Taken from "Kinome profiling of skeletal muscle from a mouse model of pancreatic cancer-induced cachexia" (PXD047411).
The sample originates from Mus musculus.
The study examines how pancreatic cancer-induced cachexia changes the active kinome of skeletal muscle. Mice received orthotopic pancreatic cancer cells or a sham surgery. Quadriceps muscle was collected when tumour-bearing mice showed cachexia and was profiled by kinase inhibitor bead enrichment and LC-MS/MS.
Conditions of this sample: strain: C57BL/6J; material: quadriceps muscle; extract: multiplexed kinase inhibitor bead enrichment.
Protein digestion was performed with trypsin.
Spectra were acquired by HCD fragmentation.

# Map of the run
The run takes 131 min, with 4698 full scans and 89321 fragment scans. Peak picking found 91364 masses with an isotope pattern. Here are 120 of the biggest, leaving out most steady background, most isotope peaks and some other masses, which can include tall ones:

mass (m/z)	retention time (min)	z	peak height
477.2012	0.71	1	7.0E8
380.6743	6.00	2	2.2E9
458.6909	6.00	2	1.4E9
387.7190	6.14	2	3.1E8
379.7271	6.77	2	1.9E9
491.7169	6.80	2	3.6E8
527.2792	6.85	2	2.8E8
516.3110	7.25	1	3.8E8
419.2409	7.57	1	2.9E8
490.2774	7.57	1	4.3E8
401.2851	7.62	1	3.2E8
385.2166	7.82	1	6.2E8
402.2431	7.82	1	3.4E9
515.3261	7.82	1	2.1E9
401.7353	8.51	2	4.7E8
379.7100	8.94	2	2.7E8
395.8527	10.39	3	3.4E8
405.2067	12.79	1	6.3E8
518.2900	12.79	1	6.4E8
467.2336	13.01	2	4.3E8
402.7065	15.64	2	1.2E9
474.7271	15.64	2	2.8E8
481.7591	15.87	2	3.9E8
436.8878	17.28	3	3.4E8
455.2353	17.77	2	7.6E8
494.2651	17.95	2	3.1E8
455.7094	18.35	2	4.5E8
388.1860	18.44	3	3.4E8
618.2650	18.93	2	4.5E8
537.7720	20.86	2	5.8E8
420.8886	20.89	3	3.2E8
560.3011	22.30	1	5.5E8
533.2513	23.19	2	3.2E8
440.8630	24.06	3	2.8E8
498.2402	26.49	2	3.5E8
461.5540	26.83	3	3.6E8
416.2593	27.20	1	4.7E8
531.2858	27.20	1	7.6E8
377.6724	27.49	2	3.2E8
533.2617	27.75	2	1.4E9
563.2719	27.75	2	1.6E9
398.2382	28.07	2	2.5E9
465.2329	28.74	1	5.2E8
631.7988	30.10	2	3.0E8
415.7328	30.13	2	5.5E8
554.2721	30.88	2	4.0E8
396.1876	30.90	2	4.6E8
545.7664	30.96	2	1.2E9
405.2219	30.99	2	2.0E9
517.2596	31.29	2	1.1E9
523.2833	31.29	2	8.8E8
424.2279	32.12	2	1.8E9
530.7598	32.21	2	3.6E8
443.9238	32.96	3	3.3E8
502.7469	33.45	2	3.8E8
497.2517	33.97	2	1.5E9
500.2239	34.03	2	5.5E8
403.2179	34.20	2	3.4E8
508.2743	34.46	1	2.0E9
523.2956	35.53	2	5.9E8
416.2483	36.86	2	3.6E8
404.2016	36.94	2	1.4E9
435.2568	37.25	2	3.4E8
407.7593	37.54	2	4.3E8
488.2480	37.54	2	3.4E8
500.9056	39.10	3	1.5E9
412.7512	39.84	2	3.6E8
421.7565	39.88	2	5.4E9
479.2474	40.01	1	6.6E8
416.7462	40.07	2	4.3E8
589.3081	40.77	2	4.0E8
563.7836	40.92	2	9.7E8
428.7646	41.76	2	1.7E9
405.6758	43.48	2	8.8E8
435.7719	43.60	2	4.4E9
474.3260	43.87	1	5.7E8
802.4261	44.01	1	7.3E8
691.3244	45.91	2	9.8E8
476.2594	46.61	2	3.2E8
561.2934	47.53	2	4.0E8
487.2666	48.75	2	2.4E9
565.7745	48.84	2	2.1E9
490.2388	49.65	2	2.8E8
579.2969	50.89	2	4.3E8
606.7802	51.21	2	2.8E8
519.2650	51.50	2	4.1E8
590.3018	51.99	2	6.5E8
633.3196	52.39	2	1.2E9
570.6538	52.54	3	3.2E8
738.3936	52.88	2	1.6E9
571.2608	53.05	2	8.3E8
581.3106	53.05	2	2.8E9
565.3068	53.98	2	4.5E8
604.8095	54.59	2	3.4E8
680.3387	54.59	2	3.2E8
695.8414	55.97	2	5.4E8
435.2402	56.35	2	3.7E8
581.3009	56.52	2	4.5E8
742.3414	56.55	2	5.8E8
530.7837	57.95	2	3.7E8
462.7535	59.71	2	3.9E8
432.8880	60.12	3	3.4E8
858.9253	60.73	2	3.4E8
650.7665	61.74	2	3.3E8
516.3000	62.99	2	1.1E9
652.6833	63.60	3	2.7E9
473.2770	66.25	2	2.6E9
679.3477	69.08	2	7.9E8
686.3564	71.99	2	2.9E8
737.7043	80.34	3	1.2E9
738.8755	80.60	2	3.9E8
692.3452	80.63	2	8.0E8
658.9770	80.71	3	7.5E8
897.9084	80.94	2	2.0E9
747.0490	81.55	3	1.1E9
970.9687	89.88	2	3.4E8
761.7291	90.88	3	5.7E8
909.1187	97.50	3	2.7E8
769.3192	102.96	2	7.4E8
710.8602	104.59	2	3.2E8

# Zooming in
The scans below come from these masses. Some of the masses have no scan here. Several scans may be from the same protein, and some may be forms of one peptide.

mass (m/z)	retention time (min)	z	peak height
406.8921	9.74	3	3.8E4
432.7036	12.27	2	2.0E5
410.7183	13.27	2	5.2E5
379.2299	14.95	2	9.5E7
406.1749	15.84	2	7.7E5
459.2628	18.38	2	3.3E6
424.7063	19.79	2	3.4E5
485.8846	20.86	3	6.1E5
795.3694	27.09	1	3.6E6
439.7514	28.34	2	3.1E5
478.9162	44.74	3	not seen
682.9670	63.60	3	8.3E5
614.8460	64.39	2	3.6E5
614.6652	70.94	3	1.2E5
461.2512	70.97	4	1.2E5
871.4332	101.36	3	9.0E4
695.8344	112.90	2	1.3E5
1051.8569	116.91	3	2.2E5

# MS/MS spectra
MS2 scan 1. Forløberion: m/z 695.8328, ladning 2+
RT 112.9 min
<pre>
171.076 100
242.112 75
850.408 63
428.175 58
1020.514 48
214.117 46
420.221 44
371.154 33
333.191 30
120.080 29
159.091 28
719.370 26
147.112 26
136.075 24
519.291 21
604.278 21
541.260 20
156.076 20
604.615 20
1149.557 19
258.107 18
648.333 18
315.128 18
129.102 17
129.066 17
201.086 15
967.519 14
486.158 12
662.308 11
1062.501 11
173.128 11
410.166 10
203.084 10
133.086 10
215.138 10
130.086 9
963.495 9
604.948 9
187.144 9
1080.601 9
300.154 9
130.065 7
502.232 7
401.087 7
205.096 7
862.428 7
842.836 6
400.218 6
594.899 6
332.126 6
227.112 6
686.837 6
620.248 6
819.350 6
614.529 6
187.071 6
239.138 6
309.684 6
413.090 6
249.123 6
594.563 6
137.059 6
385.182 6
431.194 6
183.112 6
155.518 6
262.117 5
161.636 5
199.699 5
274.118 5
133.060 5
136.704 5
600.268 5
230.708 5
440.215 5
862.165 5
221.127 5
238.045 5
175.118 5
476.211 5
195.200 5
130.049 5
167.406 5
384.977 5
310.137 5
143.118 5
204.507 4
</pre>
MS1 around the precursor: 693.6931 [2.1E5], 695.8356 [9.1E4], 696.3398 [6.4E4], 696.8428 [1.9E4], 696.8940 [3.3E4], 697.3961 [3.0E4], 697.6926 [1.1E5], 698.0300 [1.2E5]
Identified fragments: y1 (147.112), y2 (333.191), y3 (420.221), y4 (519.291), y5 (648.333), y6 (719.370), y7 (850.408), y8 (963.495), y9 (1020.514), y10 (1149.557), b2 (171.076), b3 (242.112), b4 (371.154), b5 (428.175), b6 (541.260), y1-H2O (129.102), y1-NH3 (130.086), b5-H2O (410.166), a3 (214.117), precursor-H2O++ (686.837), internal-GA (129.066), internal-EG (187.071), internal-AE (201.086), internal-MA (203.084), internal-GAE (258.107), internal-SW (274.118), internal-EGL (300.154), internal-GAEG (315.128), internal-MAE (332.126), internal-EGLM (431.194), internal-EVSW (502.232), W immonium (159.091)
First choice: [+42.0106]-AGAEGLMAEVSWK
Probability: 0.99
Next best: none
Source protein: Phosphorylase b kinase regulatory subunit (Phkb, A0AAQ4VMQ4)

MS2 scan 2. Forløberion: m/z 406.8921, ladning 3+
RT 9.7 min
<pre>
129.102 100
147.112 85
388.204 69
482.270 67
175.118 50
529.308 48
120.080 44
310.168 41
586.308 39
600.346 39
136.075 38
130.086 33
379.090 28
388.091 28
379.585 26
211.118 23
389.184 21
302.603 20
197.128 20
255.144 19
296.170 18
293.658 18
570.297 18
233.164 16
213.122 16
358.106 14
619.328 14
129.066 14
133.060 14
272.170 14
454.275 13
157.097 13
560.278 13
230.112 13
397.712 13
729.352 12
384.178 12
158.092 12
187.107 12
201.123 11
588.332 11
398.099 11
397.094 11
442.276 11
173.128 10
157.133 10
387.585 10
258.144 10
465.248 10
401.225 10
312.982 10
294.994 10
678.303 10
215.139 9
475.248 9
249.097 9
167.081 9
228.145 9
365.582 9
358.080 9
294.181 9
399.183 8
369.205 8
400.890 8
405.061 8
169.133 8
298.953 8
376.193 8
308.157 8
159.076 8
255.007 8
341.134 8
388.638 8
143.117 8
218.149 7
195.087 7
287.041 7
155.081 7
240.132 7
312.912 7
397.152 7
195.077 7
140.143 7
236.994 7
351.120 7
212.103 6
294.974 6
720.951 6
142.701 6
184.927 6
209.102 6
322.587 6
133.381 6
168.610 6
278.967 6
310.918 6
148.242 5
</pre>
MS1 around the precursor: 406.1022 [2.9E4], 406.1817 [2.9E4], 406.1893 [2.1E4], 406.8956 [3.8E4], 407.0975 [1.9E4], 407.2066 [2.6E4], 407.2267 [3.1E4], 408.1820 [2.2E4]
Identified fragments: y1 (175.118), y2 (272.170), y4 (442.276), y5 (529.308), y6 (600.346), y7++ (369.205), b4 (482.270), b5 (619.328), b5++ (310.168), y1-NH3 (158.092), y2-NH3 (255.144), b4-NH3 (465.248), a4 (454.275), precursor-H2O+++ (400.890), internal-SGL-H2O (240.132), internal-SGL (258.144), precursor-H2O+++ isotope (401.225)
First choice: RPVEHASGLPR
Probability: 0.99
Next best: none
Source protein: Xin actin-binding repeat-containing protein 2 (Xirp2, Q4U4S6)

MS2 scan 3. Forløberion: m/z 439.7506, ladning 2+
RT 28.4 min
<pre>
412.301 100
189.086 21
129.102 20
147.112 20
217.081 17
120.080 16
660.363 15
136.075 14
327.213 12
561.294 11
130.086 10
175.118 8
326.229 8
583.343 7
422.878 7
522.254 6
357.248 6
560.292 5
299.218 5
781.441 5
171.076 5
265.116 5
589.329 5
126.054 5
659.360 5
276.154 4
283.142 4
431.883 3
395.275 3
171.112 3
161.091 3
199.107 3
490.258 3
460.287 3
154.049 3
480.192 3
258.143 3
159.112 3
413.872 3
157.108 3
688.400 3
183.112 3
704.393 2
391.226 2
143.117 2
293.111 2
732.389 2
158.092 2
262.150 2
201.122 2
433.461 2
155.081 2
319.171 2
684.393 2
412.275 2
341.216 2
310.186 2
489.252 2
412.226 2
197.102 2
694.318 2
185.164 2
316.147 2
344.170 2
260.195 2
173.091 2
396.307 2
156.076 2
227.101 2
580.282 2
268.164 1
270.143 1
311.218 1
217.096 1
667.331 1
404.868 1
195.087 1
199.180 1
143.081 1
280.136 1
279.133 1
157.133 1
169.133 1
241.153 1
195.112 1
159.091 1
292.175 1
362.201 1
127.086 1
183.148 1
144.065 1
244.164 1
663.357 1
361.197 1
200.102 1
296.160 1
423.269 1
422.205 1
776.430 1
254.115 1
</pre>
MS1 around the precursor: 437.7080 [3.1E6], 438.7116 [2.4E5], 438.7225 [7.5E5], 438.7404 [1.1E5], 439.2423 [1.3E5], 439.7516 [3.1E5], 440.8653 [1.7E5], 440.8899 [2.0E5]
Identified fragments: nothing assigned
First choice: no confident match

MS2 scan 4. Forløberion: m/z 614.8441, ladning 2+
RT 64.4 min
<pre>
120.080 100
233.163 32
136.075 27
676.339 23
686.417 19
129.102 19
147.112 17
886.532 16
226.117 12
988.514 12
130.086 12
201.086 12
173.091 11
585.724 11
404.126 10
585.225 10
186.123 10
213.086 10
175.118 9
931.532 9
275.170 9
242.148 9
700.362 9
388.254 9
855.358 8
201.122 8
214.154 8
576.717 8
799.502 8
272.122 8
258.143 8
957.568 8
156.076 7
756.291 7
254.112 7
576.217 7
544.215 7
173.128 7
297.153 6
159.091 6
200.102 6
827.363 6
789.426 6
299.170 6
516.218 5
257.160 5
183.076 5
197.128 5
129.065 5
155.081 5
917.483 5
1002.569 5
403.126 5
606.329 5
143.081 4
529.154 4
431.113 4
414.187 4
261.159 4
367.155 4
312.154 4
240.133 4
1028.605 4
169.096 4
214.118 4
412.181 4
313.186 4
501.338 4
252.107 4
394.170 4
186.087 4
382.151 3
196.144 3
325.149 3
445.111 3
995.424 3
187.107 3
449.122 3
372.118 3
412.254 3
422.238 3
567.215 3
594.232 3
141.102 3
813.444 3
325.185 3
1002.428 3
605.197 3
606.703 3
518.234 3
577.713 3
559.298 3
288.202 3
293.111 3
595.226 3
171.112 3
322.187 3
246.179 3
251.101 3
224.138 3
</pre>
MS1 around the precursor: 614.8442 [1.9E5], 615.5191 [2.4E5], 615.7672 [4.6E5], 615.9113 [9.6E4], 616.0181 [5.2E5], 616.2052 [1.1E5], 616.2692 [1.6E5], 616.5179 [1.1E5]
Identified fragments: y1 (147.112), y2 (275.170), y3 (388.254), y4 (501.338), y6 (686.417), y7 (799.502), y8 (886.532), y9 (957.568), y10 (1028.605), b2 (201.086), b3 (272.122), y1-H2O (129.102), y1-NH3 (130.086), y2-H2O (257.160), y2-NH3 (258.143), b2-H2O (183.076), b3-H2O (254.112), b4-H2O (325.149), b5-H2O (412.181), a2 (173.091), precursor-NH3++ (606.329), internal-AAA (214.118), internal-LGQ (299.170), internal-LGQI (412.254)
First choice: EAAASLGQILQK
Probability: 0.99
Next best: none
Source protein: SUN domain-containing protein 2 (Sun2, Q8BJS4)

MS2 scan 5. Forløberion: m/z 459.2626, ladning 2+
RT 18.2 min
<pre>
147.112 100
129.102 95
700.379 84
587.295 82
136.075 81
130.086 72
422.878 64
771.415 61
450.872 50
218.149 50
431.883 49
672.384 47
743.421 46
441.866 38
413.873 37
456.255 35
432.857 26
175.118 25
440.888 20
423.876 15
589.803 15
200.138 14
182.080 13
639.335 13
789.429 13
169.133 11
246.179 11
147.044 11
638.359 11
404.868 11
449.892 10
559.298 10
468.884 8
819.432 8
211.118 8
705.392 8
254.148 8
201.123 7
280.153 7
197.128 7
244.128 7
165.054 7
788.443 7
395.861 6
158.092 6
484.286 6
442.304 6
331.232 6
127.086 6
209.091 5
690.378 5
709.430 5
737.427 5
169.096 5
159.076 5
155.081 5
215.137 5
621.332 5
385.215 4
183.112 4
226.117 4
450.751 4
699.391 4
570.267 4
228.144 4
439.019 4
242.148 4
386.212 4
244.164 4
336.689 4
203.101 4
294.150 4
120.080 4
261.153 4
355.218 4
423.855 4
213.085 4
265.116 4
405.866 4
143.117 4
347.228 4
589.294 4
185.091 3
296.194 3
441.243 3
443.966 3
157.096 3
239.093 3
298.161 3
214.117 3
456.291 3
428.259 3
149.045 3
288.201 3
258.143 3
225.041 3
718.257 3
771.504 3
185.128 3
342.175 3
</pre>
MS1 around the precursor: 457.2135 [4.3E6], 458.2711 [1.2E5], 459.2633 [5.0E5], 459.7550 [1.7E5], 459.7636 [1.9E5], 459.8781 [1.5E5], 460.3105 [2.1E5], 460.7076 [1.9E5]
Identified fragments: y1 (147.112), y2 (218.149), y3 (331.232), y6 (690.378), b2 (228.144), b4 (456.255), b5 (587.295), b5++ (294.150), b6 (700.379), b7 (771.415), b7++ (386.212), y1-H2O (129.102), y1-NH3 (130.086), y2-H2O (200.138), y2-NH3 (201.123), y6-H2O++ (336.689), b2-NH3 (211.118), b5-NH3 (570.267), a4 (428.259), a5 (559.298), a6 (672.384), a7 (743.421), precursor-NH3++ (450.751), internal-RVE (385.215)
First choice: ARVEMLAK
Probability: 0.98
Next best: none
Source protein: Isoform B1e16 of Troponin T, fast skeletal muscle (Tnnt3, Q9QZ47-7)

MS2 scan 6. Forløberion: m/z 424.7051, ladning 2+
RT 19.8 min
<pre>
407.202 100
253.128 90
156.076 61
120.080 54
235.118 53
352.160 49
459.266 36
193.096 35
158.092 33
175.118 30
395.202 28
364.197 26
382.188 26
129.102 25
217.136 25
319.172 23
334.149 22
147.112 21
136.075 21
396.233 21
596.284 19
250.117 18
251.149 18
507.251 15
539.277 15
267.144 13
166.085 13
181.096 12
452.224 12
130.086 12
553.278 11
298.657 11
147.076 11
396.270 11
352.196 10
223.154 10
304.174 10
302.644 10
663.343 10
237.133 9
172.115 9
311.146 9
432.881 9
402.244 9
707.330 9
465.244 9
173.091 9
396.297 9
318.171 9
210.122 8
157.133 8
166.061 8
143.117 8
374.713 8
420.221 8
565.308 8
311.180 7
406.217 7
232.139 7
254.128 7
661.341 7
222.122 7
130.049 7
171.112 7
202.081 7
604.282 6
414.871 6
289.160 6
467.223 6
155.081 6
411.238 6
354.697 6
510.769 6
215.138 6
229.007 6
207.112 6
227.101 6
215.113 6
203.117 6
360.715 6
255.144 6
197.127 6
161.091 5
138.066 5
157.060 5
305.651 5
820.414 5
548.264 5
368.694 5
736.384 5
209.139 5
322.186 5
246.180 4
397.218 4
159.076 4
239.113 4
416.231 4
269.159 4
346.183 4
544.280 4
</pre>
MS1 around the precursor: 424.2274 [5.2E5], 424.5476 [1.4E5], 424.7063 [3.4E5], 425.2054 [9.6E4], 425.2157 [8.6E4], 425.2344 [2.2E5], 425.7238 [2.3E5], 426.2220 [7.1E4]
Identified fragments: y1 (156.076), y2 (253.128), y4 (467.223), y5 (604.282), y5++ (302.644), b3 (382.188), b5 (596.284), y1-H2O (138.066), y2-H2O (235.118), a2 (217.136)
First choice: MLHVDPH
Probability: 0.85
Next best: something else (prob. 0.15)
Source protein: Ribosomal protein S6 kinase alpha-3 (Rps6ka3, P18654) (or a close relative)

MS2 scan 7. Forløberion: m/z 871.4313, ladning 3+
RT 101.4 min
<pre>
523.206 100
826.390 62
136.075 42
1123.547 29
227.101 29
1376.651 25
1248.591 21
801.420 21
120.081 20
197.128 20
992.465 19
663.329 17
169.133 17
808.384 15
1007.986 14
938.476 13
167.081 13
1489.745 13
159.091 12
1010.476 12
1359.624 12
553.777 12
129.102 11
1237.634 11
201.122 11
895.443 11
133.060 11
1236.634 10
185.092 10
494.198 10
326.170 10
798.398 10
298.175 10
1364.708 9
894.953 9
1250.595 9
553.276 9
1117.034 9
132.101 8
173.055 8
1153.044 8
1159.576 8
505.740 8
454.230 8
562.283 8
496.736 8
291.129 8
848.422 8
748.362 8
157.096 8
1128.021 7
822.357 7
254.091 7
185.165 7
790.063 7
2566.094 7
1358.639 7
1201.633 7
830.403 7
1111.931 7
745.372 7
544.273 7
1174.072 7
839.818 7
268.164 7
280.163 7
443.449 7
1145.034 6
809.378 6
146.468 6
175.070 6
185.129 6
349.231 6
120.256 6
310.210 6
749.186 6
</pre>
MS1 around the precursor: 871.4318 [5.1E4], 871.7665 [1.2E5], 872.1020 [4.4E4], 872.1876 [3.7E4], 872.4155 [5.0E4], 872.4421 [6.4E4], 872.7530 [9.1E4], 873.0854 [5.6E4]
Identified fragments: y10 (1248.591), y11 (1376.651), y12 (1489.745), y12++ (745.372), b2 (201.122), b10 (1123.547), b11 (1236.634), b12 (1364.708), y1-H2O (129.102), y11-H2O (1358.639), y11-NH3 (1359.624), F immonium (120.081), Y immonium (136.075), b11 isotope (1237.634)
First choice: SLFETTPLYAIQDHLGKYHQVK and an aluminium ion in place of three protons (+23.958 Da), position not fixed by the fragments
Probability: 0.40
Next best: something else (prob. 0.60)
Source protein: Xin actin-binding repeat-containing protein 2 (Xirp2, Q4U4S6), if the peptide is right

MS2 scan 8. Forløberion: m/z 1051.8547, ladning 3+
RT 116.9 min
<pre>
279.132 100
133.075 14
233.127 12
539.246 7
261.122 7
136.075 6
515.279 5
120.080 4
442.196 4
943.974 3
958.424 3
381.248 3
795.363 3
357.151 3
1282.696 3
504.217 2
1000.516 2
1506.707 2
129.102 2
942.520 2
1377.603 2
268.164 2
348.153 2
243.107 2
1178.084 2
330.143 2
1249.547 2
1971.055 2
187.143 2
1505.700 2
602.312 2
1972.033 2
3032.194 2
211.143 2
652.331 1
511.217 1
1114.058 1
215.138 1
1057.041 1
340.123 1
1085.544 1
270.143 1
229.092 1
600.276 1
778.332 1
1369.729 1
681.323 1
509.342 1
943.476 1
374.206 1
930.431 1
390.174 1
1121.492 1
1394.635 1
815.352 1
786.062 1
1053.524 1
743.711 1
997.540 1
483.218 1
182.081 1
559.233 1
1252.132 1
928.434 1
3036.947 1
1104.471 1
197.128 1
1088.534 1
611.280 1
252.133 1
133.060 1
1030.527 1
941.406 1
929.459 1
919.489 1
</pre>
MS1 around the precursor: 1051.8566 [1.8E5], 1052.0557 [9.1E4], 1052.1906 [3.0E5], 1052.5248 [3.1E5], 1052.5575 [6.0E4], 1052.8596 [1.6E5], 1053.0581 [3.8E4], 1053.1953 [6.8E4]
Identified fragments: nothing assigned
First choice: unknown

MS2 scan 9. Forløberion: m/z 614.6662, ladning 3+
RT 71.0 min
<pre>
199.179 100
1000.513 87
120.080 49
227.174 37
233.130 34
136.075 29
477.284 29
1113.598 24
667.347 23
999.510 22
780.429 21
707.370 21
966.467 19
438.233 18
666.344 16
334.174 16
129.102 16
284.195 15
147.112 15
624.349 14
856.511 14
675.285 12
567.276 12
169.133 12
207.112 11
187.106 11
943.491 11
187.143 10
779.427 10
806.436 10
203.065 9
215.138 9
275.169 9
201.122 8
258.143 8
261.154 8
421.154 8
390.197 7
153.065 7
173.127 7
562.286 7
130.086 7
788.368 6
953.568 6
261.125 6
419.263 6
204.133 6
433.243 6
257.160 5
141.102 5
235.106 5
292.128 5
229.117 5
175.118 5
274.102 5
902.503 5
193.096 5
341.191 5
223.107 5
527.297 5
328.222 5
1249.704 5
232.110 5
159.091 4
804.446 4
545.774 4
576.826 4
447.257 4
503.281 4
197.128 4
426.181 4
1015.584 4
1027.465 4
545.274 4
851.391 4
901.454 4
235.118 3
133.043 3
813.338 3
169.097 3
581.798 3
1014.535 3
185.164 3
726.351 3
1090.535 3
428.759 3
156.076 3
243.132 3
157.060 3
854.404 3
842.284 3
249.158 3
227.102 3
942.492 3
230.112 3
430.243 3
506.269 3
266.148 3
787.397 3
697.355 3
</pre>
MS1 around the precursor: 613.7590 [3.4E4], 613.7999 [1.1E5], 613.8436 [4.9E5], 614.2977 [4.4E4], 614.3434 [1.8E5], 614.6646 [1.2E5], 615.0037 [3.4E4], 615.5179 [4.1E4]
Identified fragments: y1 (147.112), y2 (204.133), y3 (341.191), y8 (902.503), y9 (1015.584), y10++ (576.826), y11 (1249.704), y15++ (804.446), b2 (235.106), y1-H2O (129.102), y1-NH3 (130.086), y2-NH3 (187.106), a2 (207.112), F immonium (120.080)
First choice: FSSSIAPHITTFLVHGK
Probability: 0.90
Next best: none
Source protein: Phosphorylase b kinase regulatory subunit (Phkb, A0AAQ4VMQ4)
Likely also present: ILGYIVEYQK [z=2] - b2 (227.174), y2 (275.169), b3 (284.195), y3 (438.233), b4 (447.257), y4 (567.276), y5 (666.344), y6 (779.427), y7 (942.492), y8 (999.510)

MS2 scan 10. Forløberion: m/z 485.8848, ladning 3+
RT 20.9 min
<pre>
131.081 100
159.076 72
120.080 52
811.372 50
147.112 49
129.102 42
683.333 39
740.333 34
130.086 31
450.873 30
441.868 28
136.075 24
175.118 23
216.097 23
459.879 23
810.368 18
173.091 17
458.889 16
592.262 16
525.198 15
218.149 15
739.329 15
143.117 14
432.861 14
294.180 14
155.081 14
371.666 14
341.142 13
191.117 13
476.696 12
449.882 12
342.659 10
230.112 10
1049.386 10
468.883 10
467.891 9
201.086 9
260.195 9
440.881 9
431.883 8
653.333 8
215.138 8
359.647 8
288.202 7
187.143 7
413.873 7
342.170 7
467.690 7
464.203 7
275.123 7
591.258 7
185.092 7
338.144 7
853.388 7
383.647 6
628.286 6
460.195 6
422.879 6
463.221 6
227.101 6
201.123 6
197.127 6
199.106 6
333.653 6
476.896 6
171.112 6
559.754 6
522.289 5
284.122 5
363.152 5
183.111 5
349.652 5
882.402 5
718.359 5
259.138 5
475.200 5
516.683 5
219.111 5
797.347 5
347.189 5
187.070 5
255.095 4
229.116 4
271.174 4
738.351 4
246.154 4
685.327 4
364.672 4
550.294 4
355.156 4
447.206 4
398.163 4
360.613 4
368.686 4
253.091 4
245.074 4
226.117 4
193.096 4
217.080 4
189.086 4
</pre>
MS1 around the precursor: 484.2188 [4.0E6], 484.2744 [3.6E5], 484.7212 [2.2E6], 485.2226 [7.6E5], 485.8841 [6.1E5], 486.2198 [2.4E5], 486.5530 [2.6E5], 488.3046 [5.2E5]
Identified fragments: y1 (147.112), y2 (294.180), y4 (522.289), y7 (853.388), y9++ (559.754), y10++ (628.286), b2 (201.086), b3 (338.144), b4 (475.200), b6++ (359.647), b9 (1049.386), b9++ (525.198), y1-H2O (129.102), y1-NH3 (130.086), b9-NH3++ (516.683), a2 (173.091), a4 (447.206), F immonium (120.080)
First choice: AEHHQDSEDLFK
Probability: 0.99
Next best: none
Source protein: SUN domain-containing protein 2 (Sun2, Q8BJS4)

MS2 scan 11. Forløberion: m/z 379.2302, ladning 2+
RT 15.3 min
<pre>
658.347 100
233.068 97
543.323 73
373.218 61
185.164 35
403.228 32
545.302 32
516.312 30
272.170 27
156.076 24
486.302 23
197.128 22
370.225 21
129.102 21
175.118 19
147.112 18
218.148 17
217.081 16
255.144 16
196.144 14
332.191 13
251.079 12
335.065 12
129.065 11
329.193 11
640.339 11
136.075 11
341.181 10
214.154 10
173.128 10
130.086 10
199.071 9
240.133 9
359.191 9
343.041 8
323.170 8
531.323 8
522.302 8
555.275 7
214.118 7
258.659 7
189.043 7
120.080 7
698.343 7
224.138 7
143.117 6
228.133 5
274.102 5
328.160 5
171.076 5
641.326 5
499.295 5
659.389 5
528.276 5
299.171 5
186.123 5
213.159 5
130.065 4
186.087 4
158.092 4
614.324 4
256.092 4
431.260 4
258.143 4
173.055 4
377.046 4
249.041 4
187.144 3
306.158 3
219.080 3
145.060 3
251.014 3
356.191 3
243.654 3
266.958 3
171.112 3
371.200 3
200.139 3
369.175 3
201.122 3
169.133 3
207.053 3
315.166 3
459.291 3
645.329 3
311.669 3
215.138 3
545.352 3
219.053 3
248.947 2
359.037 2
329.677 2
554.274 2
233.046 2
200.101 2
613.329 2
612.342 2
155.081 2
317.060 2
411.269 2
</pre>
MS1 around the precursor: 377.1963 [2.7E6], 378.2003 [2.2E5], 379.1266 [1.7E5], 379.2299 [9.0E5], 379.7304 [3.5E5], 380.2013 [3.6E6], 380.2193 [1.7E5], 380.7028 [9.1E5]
Identified fragments: y1 (147.112), y2 (218.148), y3 (332.191), y4 (431.260), y5 (545.302), b2 (213.159), y1-H2O (129.102), y1-NH3 (130.086), y2-H2O (200.139), y2-NH3 (201.122), y3-NH3 (315.166), y5-NH3 (528.276), b5-H2O (522.302), a2 (185.164), precursor-H2O++ (370.225)
First choice: VINVNAK
Probability: 0.80
Next best: something else (prob. 0.20)
Source protein: Calsequestrin-1 (Casq1, O09165), if the peptide is right

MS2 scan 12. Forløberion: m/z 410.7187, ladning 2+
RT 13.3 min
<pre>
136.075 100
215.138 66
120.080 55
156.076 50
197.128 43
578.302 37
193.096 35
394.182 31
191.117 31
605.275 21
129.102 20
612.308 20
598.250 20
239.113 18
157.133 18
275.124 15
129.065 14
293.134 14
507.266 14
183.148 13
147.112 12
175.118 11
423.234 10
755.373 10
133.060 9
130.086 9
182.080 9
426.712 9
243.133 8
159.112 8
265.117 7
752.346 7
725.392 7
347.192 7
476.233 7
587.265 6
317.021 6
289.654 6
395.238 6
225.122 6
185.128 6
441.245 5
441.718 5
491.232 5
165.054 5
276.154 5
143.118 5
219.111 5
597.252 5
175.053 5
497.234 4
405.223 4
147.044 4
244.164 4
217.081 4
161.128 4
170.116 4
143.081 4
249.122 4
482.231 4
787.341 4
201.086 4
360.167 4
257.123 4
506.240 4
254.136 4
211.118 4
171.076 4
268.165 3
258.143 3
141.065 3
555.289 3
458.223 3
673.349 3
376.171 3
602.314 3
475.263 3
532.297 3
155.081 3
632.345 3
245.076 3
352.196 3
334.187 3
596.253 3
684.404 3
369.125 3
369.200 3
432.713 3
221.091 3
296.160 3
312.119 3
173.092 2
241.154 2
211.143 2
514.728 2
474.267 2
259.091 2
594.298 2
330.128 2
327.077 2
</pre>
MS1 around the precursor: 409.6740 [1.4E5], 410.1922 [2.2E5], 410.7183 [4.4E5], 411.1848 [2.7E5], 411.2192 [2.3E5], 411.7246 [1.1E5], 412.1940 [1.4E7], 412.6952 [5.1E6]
Identified fragments: y1 (156.076), y2 (293.134), y3 (394.182), y4 (507.266), y4++ (254.136), y5 (578.302), y5++ (289.654), b2 (243.133), y2-H2O (275.124), y3-H2O (376.171), b2-H2O (225.122), b3-H2O (296.160), a2 (215.138), internal-ITH-H2O (334.187), internal-ITH (352.196), internal-AITH (423.234)
First choice: EIAITHH
Probability: 0.98
Next best: none
Source protein: Ribosomal protein S6 kinase alpha-3 (Rps6ka3, P18654)

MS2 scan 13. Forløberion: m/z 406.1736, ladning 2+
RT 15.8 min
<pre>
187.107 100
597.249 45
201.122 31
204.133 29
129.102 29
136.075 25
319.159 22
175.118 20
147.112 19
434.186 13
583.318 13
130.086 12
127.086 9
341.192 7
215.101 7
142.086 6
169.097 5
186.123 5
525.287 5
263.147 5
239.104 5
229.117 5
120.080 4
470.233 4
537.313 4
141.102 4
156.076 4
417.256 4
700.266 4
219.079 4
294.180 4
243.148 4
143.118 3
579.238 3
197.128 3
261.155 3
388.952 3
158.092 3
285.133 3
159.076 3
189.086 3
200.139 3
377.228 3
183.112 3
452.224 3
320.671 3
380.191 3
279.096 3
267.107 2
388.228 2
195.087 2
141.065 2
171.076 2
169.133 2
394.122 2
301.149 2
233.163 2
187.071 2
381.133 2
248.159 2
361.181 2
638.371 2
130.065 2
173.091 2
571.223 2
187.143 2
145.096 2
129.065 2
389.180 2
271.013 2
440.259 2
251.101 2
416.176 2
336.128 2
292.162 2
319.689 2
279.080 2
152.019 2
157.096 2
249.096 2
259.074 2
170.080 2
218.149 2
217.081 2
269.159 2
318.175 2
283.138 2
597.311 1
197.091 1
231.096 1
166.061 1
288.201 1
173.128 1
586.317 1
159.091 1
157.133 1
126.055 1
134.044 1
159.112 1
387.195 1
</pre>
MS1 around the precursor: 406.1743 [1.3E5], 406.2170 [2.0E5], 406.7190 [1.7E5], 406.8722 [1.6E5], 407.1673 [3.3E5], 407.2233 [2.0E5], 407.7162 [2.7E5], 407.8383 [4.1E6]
Identified fragments: y1 (147.112), y2 (204.133), y3 (319.159), y4 (434.186), y5 (597.249), b2 (215.101), y1-H2O (129.102), y1-NH3 (130.086), y2-H2O (186.123), y3-H2O (301.149), y4-H2O (416.176), y5-H2O (579.238), b2-H2O (197.091), a2 (187.107), internal-YD-CO (251.101), internal-YD (279.096), internal-YDD (394.122), Y immonium (136.075)
First choice: DVYDDGK
Probability: 0.90
Next best: none
Source protein: Ribosomal protein S6 kinase alpha-3 (Rps6ka3, P18654) (or a close relative)

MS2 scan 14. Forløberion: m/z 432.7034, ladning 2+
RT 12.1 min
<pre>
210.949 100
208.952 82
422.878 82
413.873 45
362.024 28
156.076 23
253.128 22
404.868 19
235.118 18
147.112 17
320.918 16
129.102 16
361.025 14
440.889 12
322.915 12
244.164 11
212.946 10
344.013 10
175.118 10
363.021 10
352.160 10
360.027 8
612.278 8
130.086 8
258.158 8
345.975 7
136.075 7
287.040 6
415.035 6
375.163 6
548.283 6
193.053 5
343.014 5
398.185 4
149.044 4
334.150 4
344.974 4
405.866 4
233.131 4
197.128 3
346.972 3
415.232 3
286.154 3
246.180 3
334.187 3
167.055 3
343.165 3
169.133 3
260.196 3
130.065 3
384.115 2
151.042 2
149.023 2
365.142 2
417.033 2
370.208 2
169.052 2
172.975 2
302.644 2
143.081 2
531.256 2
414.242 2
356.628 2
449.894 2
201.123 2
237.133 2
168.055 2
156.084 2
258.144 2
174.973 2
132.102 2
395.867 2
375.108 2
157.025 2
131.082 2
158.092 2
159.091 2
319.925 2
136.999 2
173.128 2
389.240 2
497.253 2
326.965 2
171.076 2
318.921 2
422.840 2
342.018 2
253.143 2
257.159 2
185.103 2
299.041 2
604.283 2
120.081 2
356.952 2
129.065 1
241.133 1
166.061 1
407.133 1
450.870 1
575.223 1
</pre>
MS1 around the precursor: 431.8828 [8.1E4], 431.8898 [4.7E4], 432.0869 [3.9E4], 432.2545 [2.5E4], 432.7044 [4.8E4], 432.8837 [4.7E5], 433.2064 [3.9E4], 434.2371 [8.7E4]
Relative to scan 6, the neutral mass is about 16.00 Da heavier. Shared peaks include scan 6's y1, y2, y5 and y5++. Moved by the same mass: scan 6's b3 to 398.185, b5 to 612.278.
Identified fragments: y1 (156.076), y2 (253.128), y5 (604.283), y5++ (302.644), b3 (398.185), b4 (497.253), b5 (612.278), y2-H2O (235.118), b2-CH4SO (197.128), b3-CH4SO (334.187), b5-CH4SO (548.283), a2 (233.131)
First choice: M[+15.9949]LHVDPH
Probability: 0.50
Next best: something else (prob. 0.50)
Source protein: Ribosomal protein S6 kinase alpha-3 (Rps6ka3, P18654) (or a close relative), if the peptide is right

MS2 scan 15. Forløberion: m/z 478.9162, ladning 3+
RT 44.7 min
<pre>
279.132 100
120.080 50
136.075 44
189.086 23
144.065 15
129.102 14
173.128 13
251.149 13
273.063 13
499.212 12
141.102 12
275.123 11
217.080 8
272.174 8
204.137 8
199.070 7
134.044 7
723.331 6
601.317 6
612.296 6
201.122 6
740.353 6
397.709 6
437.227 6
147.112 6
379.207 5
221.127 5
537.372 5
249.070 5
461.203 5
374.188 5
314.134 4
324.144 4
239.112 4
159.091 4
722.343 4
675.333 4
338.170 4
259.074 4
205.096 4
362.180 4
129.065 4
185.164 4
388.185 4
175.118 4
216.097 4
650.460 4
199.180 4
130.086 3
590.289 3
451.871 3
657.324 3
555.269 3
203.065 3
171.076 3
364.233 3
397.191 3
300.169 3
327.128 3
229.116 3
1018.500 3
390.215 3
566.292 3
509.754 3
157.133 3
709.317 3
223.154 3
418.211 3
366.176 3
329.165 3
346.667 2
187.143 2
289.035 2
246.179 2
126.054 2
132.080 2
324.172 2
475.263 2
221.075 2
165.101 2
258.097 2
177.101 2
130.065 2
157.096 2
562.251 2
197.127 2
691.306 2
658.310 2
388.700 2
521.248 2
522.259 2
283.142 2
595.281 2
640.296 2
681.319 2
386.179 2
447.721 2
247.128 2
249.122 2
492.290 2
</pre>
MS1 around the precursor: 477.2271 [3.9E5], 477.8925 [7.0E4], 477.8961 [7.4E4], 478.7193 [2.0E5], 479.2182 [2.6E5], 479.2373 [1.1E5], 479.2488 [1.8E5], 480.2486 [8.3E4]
Identified fragments: y1 (147.112), y2 (246.179), y5 (601.317), y9 (1018.500), y9++ (509.754), y10++ (566.292), b2 (205.096), y1-H2O (129.102), y1-NH3 (130.086), b10-NH3++ (522.259), a2 (177.101), F immonium (120.080)
First choice: FGVLSDSKPEEVK
Probability: 0.55
Next best: something else (prob. 0.45)
Source protein: Nuclear pore complex protein Nup153 (Nup153, E9Q3G8), if the peptide is right

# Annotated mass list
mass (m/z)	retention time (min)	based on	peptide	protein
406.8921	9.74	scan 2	RPVEHASGLPR	Xirp2
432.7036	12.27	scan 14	M[+15.9949]LHVDPH (uncertain)	Rps6ka3 (or a close relative), if the peptide is right
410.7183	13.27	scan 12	EIAITHH	Rps6ka3
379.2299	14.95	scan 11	VINVNAK (uncertain)	Casq1, if the peptide is right
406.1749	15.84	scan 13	DVYDDGK	Rps6ka3 (or a close relative)
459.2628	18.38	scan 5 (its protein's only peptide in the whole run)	ARVEMLAK	Tnnt3 (rests on one peptide)
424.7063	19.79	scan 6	MLHVDPH	Rps6ka3 (or a close relative)
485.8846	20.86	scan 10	AEHHQDSEDLFK	Sun2
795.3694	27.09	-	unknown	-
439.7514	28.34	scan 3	unknown	-
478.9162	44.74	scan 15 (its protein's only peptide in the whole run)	FGVLSDSKPEEVK (uncertain)	Nup153, if the peptide is right (rests on one peptide)
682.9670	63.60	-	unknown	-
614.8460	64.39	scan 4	EAAASLGQILQK	Sun2
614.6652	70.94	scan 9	FSSSIAPHITTFLVHGK	Phkb
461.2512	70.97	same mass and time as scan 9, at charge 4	FSSSIAPHITTFLVHGK	Phkb
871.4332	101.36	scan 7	SLFETTPLYAIQDHLGKYHQVK, carrying an aluminium ion in place of three protons (+23.958 Da) at an undetermined site (only a guess)	Xirp2, if the peptide is right
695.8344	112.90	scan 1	[+42.0106]-AGAEGLMAEVSWK	Phkb
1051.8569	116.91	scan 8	unknown	-

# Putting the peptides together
- Scans 1 and 9: 2 peptides of Phosphorylase b kinase regulatory subunit (Phkb, A0AAQ4VMQ4). These scans cover residues 2-14 and 792-808 of its 1093 residues.
- Scans 4 and 10: 2 peptides of SUN domain-containing protein 2 (Sun2, Q8BJS4). These scans cover residues 378-389 and 520-531 of its 731 residues.
- Scans 6, 12 and 13: 3 peptides of Ribosomal protein S6 kinase alpha-3 (Rps6ka3, P18654). These scans cover residues 49-55, 481-487 and 659-665 of its 740 residues. 2 of the peptides could also come from a close relative. Scan 14 may belong here too.